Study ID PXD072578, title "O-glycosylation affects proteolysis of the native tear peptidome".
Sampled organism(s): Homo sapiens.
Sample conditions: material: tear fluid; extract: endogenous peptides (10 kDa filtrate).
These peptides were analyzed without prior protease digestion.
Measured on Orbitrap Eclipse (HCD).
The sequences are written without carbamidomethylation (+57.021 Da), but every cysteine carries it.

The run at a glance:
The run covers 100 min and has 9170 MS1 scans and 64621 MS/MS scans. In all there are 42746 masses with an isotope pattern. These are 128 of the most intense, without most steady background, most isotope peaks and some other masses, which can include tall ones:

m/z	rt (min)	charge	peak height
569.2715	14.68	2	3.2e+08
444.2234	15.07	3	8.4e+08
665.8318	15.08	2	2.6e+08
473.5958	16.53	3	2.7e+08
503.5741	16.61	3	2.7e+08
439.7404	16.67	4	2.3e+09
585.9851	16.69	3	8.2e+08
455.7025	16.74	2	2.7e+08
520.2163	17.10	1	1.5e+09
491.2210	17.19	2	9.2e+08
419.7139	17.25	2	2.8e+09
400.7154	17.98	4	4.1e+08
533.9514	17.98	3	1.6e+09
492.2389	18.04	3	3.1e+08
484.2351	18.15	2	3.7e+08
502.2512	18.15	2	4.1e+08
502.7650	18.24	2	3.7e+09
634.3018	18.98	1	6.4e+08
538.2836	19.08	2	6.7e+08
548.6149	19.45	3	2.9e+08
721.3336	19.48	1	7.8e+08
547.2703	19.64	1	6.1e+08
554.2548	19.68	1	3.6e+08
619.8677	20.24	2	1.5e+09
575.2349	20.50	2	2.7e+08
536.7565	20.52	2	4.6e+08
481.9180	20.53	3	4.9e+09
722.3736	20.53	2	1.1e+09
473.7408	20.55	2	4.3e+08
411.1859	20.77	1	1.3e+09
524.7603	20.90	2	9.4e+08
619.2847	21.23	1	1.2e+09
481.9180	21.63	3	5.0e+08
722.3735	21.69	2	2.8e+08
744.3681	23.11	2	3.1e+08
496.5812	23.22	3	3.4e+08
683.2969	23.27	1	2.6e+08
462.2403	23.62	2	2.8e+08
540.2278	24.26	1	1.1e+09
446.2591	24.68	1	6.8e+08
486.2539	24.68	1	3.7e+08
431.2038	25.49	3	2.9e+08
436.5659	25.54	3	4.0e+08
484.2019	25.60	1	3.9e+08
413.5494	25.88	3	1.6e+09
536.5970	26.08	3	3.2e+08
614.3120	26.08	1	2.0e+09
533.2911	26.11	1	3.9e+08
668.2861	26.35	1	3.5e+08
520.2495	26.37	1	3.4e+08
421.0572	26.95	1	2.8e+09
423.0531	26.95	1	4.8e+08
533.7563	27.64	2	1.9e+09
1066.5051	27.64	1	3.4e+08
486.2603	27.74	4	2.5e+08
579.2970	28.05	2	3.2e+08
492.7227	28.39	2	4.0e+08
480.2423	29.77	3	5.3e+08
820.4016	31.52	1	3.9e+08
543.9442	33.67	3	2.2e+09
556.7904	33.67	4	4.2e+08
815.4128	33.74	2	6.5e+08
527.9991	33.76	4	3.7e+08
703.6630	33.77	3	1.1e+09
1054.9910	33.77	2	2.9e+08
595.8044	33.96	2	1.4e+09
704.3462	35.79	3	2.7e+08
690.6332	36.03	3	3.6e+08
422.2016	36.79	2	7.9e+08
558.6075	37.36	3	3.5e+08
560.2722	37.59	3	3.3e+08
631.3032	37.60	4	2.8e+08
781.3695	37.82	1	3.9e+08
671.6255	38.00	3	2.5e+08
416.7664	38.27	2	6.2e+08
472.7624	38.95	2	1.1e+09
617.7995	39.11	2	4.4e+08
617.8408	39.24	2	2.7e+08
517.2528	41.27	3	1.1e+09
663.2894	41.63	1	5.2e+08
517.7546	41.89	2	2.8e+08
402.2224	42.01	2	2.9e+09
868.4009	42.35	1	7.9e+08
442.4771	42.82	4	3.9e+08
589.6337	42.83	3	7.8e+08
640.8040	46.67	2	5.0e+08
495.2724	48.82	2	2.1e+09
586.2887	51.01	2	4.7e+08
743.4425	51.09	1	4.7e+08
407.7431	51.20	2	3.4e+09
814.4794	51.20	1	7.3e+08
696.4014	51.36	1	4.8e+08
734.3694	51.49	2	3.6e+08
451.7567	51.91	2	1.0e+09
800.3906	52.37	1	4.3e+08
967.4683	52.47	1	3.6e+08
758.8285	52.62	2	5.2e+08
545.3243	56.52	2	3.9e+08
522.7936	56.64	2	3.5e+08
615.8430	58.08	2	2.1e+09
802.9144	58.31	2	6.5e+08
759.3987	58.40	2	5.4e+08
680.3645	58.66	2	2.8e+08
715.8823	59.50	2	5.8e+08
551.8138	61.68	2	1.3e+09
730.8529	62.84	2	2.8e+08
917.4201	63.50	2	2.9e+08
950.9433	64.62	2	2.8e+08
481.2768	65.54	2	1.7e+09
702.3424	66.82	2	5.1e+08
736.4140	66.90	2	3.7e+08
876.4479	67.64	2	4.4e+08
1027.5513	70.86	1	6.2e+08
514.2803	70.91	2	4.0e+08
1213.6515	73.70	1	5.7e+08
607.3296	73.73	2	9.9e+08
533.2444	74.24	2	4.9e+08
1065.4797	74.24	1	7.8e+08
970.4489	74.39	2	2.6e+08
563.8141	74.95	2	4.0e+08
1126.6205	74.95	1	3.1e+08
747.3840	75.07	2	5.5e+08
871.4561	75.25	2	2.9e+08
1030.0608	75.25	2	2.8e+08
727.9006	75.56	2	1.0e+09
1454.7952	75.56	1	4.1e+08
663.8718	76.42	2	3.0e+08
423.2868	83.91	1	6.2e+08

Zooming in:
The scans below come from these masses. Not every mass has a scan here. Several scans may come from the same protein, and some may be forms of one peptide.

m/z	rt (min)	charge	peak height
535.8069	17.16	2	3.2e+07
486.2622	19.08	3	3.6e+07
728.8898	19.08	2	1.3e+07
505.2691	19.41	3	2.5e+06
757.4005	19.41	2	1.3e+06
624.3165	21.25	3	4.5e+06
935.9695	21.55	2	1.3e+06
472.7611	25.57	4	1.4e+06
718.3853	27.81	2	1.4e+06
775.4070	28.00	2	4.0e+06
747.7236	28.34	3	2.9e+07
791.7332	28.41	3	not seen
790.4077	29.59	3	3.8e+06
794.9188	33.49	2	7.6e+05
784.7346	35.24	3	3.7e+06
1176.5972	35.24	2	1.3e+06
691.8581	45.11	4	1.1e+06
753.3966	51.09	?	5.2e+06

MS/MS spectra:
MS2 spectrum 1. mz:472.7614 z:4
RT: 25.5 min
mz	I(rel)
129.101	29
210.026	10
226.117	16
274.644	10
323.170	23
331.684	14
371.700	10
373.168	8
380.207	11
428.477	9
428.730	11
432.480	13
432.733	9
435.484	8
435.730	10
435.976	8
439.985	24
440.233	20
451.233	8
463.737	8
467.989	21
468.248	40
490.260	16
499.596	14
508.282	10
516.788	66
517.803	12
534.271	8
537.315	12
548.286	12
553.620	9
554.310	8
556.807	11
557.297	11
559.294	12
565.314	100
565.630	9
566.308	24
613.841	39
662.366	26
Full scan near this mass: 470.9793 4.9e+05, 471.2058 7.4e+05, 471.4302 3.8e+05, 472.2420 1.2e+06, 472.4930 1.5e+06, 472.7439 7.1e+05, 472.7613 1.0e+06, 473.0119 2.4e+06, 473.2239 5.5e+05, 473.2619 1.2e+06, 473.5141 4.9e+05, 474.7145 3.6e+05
Candidates:
1. GKPQGPPPPPQGGRPPRPA: 90%
Explained peaks:
m/z 565.314: b6
m/z 516.788: y10++
m/z 468.248: b5
m/z 613.841: y12++
m/z 662.366: b7
m/z 323.170: b7-NH3++
m/z 226.117: b5-NH3++
m/z 331.684: b7++
m/z 548.286: b6-NH3
m/z 537.315: y5
m/z 380.207: b8++
m/z 556.807: y11-NH3++
m/z 428.730: b9++
m/z 508.282: y10-NH3++
m/z 274.644: b6-NH3++
m/z 371.700: b8-NH3++
m/z 451.233: b5-NH3

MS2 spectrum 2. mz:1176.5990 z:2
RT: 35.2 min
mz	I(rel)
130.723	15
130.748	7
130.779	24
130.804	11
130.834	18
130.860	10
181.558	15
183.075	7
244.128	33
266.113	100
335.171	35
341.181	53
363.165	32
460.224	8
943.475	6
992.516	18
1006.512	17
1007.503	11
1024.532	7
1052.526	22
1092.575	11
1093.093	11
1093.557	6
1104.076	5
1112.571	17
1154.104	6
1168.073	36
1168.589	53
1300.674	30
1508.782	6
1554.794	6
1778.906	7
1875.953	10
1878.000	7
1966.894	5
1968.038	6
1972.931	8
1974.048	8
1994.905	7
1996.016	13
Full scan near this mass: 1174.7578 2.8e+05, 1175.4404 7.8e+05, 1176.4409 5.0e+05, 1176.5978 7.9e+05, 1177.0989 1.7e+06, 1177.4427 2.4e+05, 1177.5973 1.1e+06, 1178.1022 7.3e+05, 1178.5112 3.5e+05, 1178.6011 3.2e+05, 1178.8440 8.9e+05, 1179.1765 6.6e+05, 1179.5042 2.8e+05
Candidates:
1. (pyro)-QGPPPPPQGGRPPRPAQGQQPPQ: 90%
Explained peaks:
m/z 266.113: b3
m/z 341.181: y3
m/z 335.171: a4
m/z 244.128: y2
m/z 363.165: b4
m/z 1300.674: y12
m/z 1052.526: b11
m/z 1112.571: y22-NH3++
m/z 1006.512: b20++
m/z 1092.575: y21++
m/z 1875.953: y18-NH3
m/z 1024.532: a11
m/z 1778.906: y17-NH3

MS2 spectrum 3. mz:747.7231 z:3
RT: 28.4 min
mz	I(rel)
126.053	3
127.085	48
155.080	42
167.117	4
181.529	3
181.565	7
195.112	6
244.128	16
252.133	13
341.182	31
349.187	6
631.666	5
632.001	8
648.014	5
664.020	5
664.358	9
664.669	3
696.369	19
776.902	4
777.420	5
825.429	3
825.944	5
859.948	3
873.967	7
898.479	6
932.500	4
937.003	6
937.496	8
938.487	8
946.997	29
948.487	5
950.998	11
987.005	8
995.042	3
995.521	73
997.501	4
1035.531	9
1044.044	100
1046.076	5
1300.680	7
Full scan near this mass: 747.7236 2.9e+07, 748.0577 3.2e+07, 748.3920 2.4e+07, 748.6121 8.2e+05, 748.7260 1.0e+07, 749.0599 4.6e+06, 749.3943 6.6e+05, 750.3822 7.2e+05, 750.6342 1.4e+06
Compared with scan 2, the neutral mass is about 111.04 Da lighter. The peaks in common include that scan's y2, y3 and y12. Moved by the same mass, divided by the ion's charge: that scan's b3 to 155.080 (b2 here), b4 to 252.133 (b3 here), b20++ to 950.998 (b19++ here).
Candidates:
1. GPPPPPQGGRPPRPAQGQQPPQ: 90%
Explained peaks:
m/z 1044.044: y20++
m/z 995.521: y19++
m/z 127.085: a2
m/z 155.080: b2
m/z 341.182: y3
m/z 946.997: y18++
m/z 696.369: y20+++
m/z 244.128: y2
m/z 252.133: b3
m/z 950.998: b19++
m/z 664.358: y19+++ 13C
m/z 1035.531: y20-NH3++
m/z 938.487: y18-NH3++
m/z 987.005: y19-NH3++
m/z 1300.680: y12
m/z 898.479: y17++
m/z 195.112: int PP
m/z 349.187: b4
m/z 664.020: y19+++
m/z 167.117: int PP-CO

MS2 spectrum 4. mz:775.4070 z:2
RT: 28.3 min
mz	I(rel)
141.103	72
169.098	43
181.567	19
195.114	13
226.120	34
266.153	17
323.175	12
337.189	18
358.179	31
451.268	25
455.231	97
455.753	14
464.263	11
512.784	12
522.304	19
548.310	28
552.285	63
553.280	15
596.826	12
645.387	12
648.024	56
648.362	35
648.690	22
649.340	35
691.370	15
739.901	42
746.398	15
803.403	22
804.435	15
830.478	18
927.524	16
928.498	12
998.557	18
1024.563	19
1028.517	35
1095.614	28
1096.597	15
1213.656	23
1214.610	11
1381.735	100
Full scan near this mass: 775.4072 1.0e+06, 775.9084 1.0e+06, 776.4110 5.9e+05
Candidates:
1. APPAGKPQGPPPPPQGG: 99%
Explained peaks:
m/z 1381.735: y15
m/z 455.231: y5
m/z 141.103: a2
m/z 552.285: y6
m/z 169.098: b2
m/z 739.901: y16++
m/z 649.340: y7
m/z 1028.517: y11
m/z 226.120: int PQ
m/z 358.179: y4
m/z 1095.614: b12
m/z 548.310: b12++
m/z 451.268: int PPAGK
m/z 1213.656: y13
m/z 803.403: y9
m/z 522.304: b6
m/z 337.189: b4
m/z 998.557: b11
m/z 266.153: b3
m/z 746.398: y8
m/z 691.370: y15++
m/z 804.435: b9
m/z 195.114: int PP
m/z 596.826: b13++
m/z 323.175: int PPQ

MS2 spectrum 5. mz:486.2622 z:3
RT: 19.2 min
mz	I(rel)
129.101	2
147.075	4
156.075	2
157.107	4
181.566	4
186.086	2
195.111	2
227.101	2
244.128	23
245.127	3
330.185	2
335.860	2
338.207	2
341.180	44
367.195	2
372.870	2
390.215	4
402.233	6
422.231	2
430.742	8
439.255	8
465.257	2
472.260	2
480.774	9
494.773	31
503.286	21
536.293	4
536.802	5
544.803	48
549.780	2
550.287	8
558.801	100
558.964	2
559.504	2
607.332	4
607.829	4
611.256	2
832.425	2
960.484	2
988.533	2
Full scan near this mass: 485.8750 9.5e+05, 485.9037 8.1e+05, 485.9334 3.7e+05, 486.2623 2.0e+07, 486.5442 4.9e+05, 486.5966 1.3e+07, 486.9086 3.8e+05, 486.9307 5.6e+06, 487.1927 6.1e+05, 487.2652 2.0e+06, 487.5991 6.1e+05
Relative to scan 3, the neutral mass is about 784.38 Da lighter. The peaks in common include scan 3's y2 and y3. Shifted by that mass, divided by the ion's charge: scan 3's b19++ to 558.801 (b10++ here).
Candidates:
1. RPPRPAQGQQPPQ: 99%
Explained peaks:
m/z 558.801: b10++
m/z 341.180: y3
m/z 494.773: b9++
m/z 244.128: y2
m/z 550.287: b10-NH3++
m/z 430.742: b8++
m/z 402.233: b7++
m/z 607.829: b11++ 13C
m/z 607.332: b11++
m/z 147.075: y1
m/z 195.111: int PP
m/z 422.231: b8-NH3++
m/z 227.101: y2-NH3
m/z 338.207: b6++
m/z 186.086: int QG
m/z 988.533: b9

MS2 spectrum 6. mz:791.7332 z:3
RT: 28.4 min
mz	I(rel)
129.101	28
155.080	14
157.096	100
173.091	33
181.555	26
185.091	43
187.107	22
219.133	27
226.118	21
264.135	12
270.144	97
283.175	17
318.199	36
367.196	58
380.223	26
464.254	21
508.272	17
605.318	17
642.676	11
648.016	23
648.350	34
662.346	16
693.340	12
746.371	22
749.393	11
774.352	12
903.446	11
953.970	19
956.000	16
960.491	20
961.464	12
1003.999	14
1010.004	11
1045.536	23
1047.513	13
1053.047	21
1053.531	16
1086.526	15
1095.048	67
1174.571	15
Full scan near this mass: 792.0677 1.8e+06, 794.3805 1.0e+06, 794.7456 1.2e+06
Candidates:
1. SPPGKPQGPPQQEGNKPQGPPPPG: 90%
Explained peaks:
m/z 157.096: a2
m/z 270.144: y3
m/z 1095.048: y22++
m/z 367.196: y4
m/z 185.091: b2
m/z 173.091: y2
m/z 1045.536: y11
m/z 746.371: y8
m/z 464.254: y5
m/z 226.118: int PQ
m/z 953.970: y19++
m/z 283.175: int PGK
m/z 1053.531: b11-H2O
m/z 1174.571: y12
m/z 1086.526: y22-NH3++
m/z 1003.999: b20++
m/z 155.080: y2-H2O
m/z 264.135: b3-H2O
m/z 693.340: b14++
m/z 749.393: b8

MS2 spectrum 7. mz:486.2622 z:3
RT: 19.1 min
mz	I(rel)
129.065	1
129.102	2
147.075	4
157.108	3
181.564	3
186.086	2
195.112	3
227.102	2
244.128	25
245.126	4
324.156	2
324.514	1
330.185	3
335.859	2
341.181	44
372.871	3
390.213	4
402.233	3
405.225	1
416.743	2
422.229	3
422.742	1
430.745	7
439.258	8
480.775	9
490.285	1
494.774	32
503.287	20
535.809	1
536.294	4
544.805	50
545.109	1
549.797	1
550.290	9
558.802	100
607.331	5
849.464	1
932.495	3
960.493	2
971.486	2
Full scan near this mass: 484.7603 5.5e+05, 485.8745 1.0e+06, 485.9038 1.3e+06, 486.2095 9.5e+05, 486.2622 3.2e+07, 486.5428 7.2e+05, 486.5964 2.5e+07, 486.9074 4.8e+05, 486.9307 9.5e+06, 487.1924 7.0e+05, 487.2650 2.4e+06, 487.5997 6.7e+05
The same precursor as scan 5 and at about the same time. Shared peaks include that scan's b7++, b8++, b9++, b10++, b11++, y1, y2 and y3.
Candidates:
1. RPPRPAQGQQPPQ: 99%
Explained peaks:
m/z 558.802: b10++
m/z 341.181: y3
m/z 494.774: b9++
m/z 244.128: y2
m/z 550.290: b10-NH3++
m/z 430.745: b8++
m/z 607.331: b11++
m/z 147.075: y1
m/z 402.233: b7++
m/z 422.229: b8-NH3++
m/z 195.112: int PP
m/z 324.156: y3-NH3
m/z 227.102: y2-NH3
m/z 186.086: int QG
m/z 490.285: b4-NH3
m/z 549.797: b10-H2O++
m/z 129.065: y1-H2O

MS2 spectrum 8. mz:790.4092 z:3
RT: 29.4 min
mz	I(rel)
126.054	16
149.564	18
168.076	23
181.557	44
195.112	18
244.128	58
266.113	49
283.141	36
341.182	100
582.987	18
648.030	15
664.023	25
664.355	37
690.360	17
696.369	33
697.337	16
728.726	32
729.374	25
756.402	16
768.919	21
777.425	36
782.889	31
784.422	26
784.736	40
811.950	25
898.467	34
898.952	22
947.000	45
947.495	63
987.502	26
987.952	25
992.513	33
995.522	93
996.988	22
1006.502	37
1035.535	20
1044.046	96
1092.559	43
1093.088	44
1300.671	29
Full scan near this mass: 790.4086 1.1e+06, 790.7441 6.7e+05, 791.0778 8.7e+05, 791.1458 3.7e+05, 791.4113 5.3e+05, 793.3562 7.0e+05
Against scan 2, the neutral mass is about 17.02 Da heavier. Shared peaks include scan 2's y2, y3, y12 and y21++. Moved by the same mass: scan 2's b3 to 283.141.
Candidates:
1. QGPPPPPQGGRPPRPAQGQQPPQ: 90%
Explained peaks:
m/z 341.182: y3
m/z 1044.046: y20++
m/z 995.522: y19++
m/z 947.495: y18++ 13C
m/z 244.128: y2
m/z 266.113: b3-NH3
m/z 947.000: y18++
m/z 1092.559: y21++
m/z 784.736: p-NH3+++
m/z 1006.502: b20-NH3++
m/z 283.141: b3
m/z 898.467: y17++
m/z 696.369: y20+++
m/z 1300.671: y12
m/z 168.076: b2-H2O
m/z 1035.535: y20-NH3++
m/z 195.112: int PP

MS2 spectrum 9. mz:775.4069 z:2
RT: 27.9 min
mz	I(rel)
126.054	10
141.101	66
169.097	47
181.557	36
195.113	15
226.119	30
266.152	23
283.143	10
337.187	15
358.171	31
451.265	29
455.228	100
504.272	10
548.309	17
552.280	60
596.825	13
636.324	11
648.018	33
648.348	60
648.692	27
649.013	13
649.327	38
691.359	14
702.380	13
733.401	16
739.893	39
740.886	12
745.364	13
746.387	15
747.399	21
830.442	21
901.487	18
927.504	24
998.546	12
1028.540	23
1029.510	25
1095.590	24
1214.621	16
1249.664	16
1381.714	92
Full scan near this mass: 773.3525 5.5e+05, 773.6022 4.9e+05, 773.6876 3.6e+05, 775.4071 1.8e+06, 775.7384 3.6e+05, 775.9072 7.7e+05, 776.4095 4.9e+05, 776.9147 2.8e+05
Same precursor as scan 4 and at about the same time. Recurring here: scan 4's y4, y5, y6, y7, y8, y15, y15++ and y16++.
Candidates:
1. APPAGKPQGPPPPPQGG: 99%
Explained peaks:
m/z 455.228: y5
m/z 1381.714: y15
m/z 141.101: a2
m/z 552.280: y6
m/z 169.097: b2
m/z 739.893: y16++
m/z 649.327: y7
m/z 358.171: y4
m/z 226.119: int PQ
m/z 451.265: int PPAGK
m/z 1095.590: b12
m/z 266.152: b3
m/z 901.487: b10
m/z 548.309: b12++
m/z 746.387: y8
m/z 195.113: int PP
m/z 337.187: b4
m/z 691.359: y15++
m/z 596.825: b13++
m/z 998.546: b11

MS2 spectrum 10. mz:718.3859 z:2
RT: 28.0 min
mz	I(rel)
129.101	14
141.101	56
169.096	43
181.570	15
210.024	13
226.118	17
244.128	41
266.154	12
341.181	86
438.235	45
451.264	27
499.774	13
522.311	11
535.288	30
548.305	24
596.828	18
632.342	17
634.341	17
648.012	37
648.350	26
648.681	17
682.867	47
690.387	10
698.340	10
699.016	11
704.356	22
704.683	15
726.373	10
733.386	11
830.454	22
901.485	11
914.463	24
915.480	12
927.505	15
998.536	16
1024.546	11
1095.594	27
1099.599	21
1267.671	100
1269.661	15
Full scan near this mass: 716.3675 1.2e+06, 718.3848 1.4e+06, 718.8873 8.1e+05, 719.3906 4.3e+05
Relative to scan 9, the neutral mass is about 114.04 Da lighter. Recurring here: that scan's b2, b3, b10, b11, b12, b12++ and b13++. Shifted by that mass: scan 9's y4 to 244.128 (y2 here), y5 to 341.181 (y3 here), y6 to 438.235 (y4 here), y7 to 535.288 (y5 here), y8 to 632.342 (y6 here).
Candidates:
1. APPAGKPQGPPPPPQ: 99%
Explained peaks:
m/z 1267.671: y13
m/z 341.181: y3
m/z 141.101: a2
m/z 682.867: y14++
m/z 438.235: y4
m/z 169.096: b2
m/z 244.128: y2
m/z 535.288: y5
m/z 451.264: int PPAGK
m/z 1095.594: b12
m/z 548.305: b12++
m/z 914.463: y9
m/z 1099.599: y11
m/z 596.828: b13++
m/z 634.341: y13++
m/z 226.118: y2-H2O
m/z 632.342: y6
m/z 998.536: b11
m/z 499.774: b11++
m/z 266.154: b3
m/z 522.311: b6
m/z 901.485: b10

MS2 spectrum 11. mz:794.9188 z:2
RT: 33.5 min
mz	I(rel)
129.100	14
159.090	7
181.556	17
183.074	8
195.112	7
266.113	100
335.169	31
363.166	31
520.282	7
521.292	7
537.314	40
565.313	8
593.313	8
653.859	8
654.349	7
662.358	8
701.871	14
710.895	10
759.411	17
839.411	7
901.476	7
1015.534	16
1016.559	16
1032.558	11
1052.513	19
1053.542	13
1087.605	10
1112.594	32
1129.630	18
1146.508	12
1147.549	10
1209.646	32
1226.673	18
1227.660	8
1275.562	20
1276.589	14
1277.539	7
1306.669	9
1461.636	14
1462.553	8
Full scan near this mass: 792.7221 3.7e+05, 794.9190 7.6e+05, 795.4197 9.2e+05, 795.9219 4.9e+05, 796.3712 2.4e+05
Relative to scan 2, the neutral mass is about 763.36 Da lighter. The peaks in common include that scan's b3, b4 and b11. Shifted by that mass, divided by the ion's charge: that scan's y12 to 537.314 (y5 here), y21++ to 710.895 (y14++ here).
Candidates:
1. (pyro)-QGPPPPPQGGRPPRPA: 99%
Explained peaks:
m/z 266.113: b3
m/z 537.314: y5
m/z 1112.594: y11-NH3
m/z 1209.646: y12-NH3
m/z 335.169: a4
m/z 363.166: b4
m/z 1052.513: b11
m/z 1129.630: y11
m/z 1226.673: y12
m/z 1015.534: y10-NH3
m/z 701.871: b14++
m/z 1032.558: y10
m/z 710.895: y14++
m/z 565.313: y11++
m/z 653.859: y13-NH3++
m/z 662.358: y13++
m/z 593.313: int PPQGGR
m/z 195.112: int PP
m/z 520.282: y5-NH3
m/z 839.411: b9

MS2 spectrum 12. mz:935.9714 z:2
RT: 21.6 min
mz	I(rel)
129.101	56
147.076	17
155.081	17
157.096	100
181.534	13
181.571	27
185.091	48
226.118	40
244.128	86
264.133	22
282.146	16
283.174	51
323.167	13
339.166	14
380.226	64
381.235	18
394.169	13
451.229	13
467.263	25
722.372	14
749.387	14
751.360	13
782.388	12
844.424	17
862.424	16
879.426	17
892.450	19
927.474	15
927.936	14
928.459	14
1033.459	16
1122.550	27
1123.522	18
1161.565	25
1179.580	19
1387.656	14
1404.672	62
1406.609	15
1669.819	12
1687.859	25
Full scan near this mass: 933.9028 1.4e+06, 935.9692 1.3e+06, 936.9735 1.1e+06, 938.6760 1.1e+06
Compared with scan 6, the neutral mass is about 502.25 Da lighter. Recurring here: scan 6's b2 and b8. Shifted by that mass: scan 6's y8 to 244.128 (y2 here).
Candidates:
1. SPPGKPQGPPQQEGNKPQ: 99%
Explained peaks:
m/z 157.096: a2
m/z 244.128: y2
m/z 380.226: int PPGK
m/z 1404.672: y13
m/z 283.174: int PGK
m/z 185.091: b2
m/z 226.118: y2-H2O
m/z 1122.550: y10
m/z 1161.565: y11-H2O
m/z 467.263: b5
m/z 264.133: b3-H2O
m/z 892.450: y17++
m/z 1179.580: y11
m/z 147.076: y1
m/z 155.081: int PG
m/z 282.146: b3
m/z 927.474: p-NH3++
m/z 339.166: b4
m/z 1387.656: y13-NH3
m/z 749.387: b8
m/z 928.459: y8
m/z 451.229: int PPQQ
m/z 1669.819: y16-NH3
m/z 782.388: y7-H2O

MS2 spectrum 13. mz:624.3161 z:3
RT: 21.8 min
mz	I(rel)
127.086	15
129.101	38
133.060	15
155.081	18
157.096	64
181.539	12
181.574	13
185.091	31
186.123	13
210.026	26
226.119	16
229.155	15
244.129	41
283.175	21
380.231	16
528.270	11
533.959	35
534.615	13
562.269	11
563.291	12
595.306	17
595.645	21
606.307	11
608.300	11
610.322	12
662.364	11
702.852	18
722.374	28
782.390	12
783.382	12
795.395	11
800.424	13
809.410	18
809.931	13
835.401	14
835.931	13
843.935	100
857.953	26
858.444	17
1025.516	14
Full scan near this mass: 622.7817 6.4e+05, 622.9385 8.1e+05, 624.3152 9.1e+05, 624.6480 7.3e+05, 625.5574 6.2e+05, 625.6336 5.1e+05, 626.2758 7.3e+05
Relative to scan 6, the neutral mass is about 502.25 Da lighter. Recurring here: scan 6's b2. Moved by the same mass, divided by the ion's charge: scan 6's y19++ to 702.852 (y13++ here), y22++ to 843.935 (y16++ here).
Candidates:
1. SPPGKPQGPPQQEGNKPQ: 90%
Explained peaks:
m/z 843.935: y16++
m/z 157.096: a2
m/z 244.129: y2
m/z 185.091: b2
m/z 595.645: y17+++ 13C
m/z 283.175: int PGK
m/z 702.852: y13++
m/z 595.306: y17+++
m/z 226.119: y2-H2O
m/z 380.231: int PPGK
m/z 1025.516: y9
m/z 782.390: y7-H2O
m/z 795.395: y15++

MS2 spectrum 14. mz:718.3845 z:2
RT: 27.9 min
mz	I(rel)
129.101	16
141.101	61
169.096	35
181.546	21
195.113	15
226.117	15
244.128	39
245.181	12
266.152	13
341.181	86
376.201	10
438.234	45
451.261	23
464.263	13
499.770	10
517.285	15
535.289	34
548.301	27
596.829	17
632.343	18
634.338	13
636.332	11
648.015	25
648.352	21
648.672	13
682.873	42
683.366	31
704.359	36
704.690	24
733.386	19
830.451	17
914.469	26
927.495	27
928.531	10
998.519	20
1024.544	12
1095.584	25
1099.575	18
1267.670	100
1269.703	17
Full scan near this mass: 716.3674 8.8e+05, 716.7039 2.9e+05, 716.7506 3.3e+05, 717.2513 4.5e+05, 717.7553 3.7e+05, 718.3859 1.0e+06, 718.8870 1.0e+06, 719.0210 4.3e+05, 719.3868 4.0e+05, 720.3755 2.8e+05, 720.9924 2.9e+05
The same precursor as scan 10 and at about the same time. Shared peaks include scan 10's y4, y5, y6, y9, y11, y13, y13++ and y14++.
Candidates:
1. APPAGKPQGPPPPPQ: 99%
Explained peaks:
m/z 1267.670: y13
m/z 341.181: y3
m/z 141.101: a2
m/z 438.234: y4
m/z 682.873: y14++
m/z 244.128: y2
m/z 169.096: b2
m/z 535.289: y5
m/z 548.301: b12++
m/z 914.469: y9
m/z 1095.584: b12
m/z 632.343: y6
m/z 1099.575: y11
m/z 596.829: b13++
m/z 226.117: y2-H2O
m/z 195.113: int PP
m/z 266.152: b3
m/z 634.338: y13++
m/z 376.201: b5-H2O
m/z 499.770: b11++

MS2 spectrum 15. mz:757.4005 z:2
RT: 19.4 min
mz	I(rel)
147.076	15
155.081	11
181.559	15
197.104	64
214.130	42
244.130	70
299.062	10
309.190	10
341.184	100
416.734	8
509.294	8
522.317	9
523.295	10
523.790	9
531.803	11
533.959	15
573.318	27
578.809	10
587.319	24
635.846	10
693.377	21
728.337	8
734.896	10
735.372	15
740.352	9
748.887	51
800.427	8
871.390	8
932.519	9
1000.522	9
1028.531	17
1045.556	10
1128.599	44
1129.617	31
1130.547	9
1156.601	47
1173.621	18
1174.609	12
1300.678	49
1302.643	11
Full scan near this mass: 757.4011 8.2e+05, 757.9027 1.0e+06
Relative to scan 5, this peptide measures about 57.02 Da heavier. Recurring here: that scan's y1, y2 and y3. Shifted by that mass, divided by the ion's charge: that scan's b9 to 1045.556 (b10 here), b9++ to 523.295 (b10++ here), b10++ to 587.319 (b11++ here), b11++ to 635.846 (b12++ here).
Candidates:
1. GRPPRPAQGQQPPQ: 90%
Explained peaks:
m/z 341.184: y3
m/z 244.130: y2
m/z 197.104: b2-NH3
m/z 748.887: p-NH3++
m/z 1300.678: y12
m/z 1156.601: b11-NH3
m/z 214.130: b2
m/z 587.319: b11++
m/z 1173.621: b11
m/z 1028.531: b10-NH3
m/z 147.076: y1
m/z 523.295: b10++
m/z 578.809: b11-NH3++
m/z 635.846: b12++
m/z 1045.556: b10

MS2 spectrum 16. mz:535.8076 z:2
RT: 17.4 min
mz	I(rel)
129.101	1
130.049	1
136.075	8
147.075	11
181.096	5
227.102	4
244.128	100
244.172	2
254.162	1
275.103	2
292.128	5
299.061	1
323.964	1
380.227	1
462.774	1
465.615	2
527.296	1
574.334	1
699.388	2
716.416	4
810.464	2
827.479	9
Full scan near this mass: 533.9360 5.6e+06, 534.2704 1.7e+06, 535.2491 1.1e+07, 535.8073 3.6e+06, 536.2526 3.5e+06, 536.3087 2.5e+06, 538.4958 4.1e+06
Candidates:
1. RPPPPPGKPQ: 90%
Explained peaks:
m/z 244.128: y2
m/z 147.075: y1
m/z 827.479: b8
m/z 227.102: y2-NH3
m/z 699.388: b7
m/z 810.464: b8-NH3
m/z 254.162: b2
m/z 130.049: y1-NH3
m/z 380.227: int PPGK
m/z 527.296: p-NH3++
m/z 462.774: b9++
m/z 574.334: int PPPPGK

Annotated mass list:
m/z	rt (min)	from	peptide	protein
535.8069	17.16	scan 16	RPPPPPGKPQ	PRB4
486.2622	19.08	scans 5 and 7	RPPRPAQGQQPPQ	PRB4
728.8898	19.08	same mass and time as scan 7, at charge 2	RPPRPAQGQQPPQ	PRB4
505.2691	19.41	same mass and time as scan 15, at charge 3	GRPPRPAQGQQPPQ	PRB4
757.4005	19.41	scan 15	GRPPRPAQGQQPPQ	PRB4
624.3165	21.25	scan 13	SPPGKPQGPPQQEGNKPQ	PRB4
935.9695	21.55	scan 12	SPPGKPQGPPQQEGNKPQ	PRB4
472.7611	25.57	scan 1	GKPQGPPPPPQGGRPPRPA	PRB4
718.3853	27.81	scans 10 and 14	APPAGKPQGPPPPPQ	PRB4
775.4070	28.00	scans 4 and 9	APPAGKPQGPPPPPQGG	PRB4
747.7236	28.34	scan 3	GPPPPPQGGRPPRPAQGQQPPQ	PRB4
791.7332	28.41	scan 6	SPPGKPQGPPQQEGNKPQGPPPPG	PRB4
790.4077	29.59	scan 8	QGPPPPPQGGRPPRPAQGQQPPQ	PRB4
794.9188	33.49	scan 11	(pyro)-QGPPPPPQGGRPPRPA	PRB4
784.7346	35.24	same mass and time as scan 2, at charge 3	(pyro)-QGPPPPPQGGRPPRPAQGQQPPQ	PRB4
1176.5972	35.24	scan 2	(pyro)-QGPPPPPQGGRPPRPAQGQQPPQ	PRB4
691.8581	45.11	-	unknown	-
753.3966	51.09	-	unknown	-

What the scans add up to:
- Scans 1, 2, 3, 4, 5, 6, 7, 8, 9, 10, 11, 12, 13, 14, 15 and 16: 11 peptides of Basic salivary proline-rich protein 4 (PRB4, P10163). These scans cover residues 49-58, 241-264 and 281-310 of its 310 residues.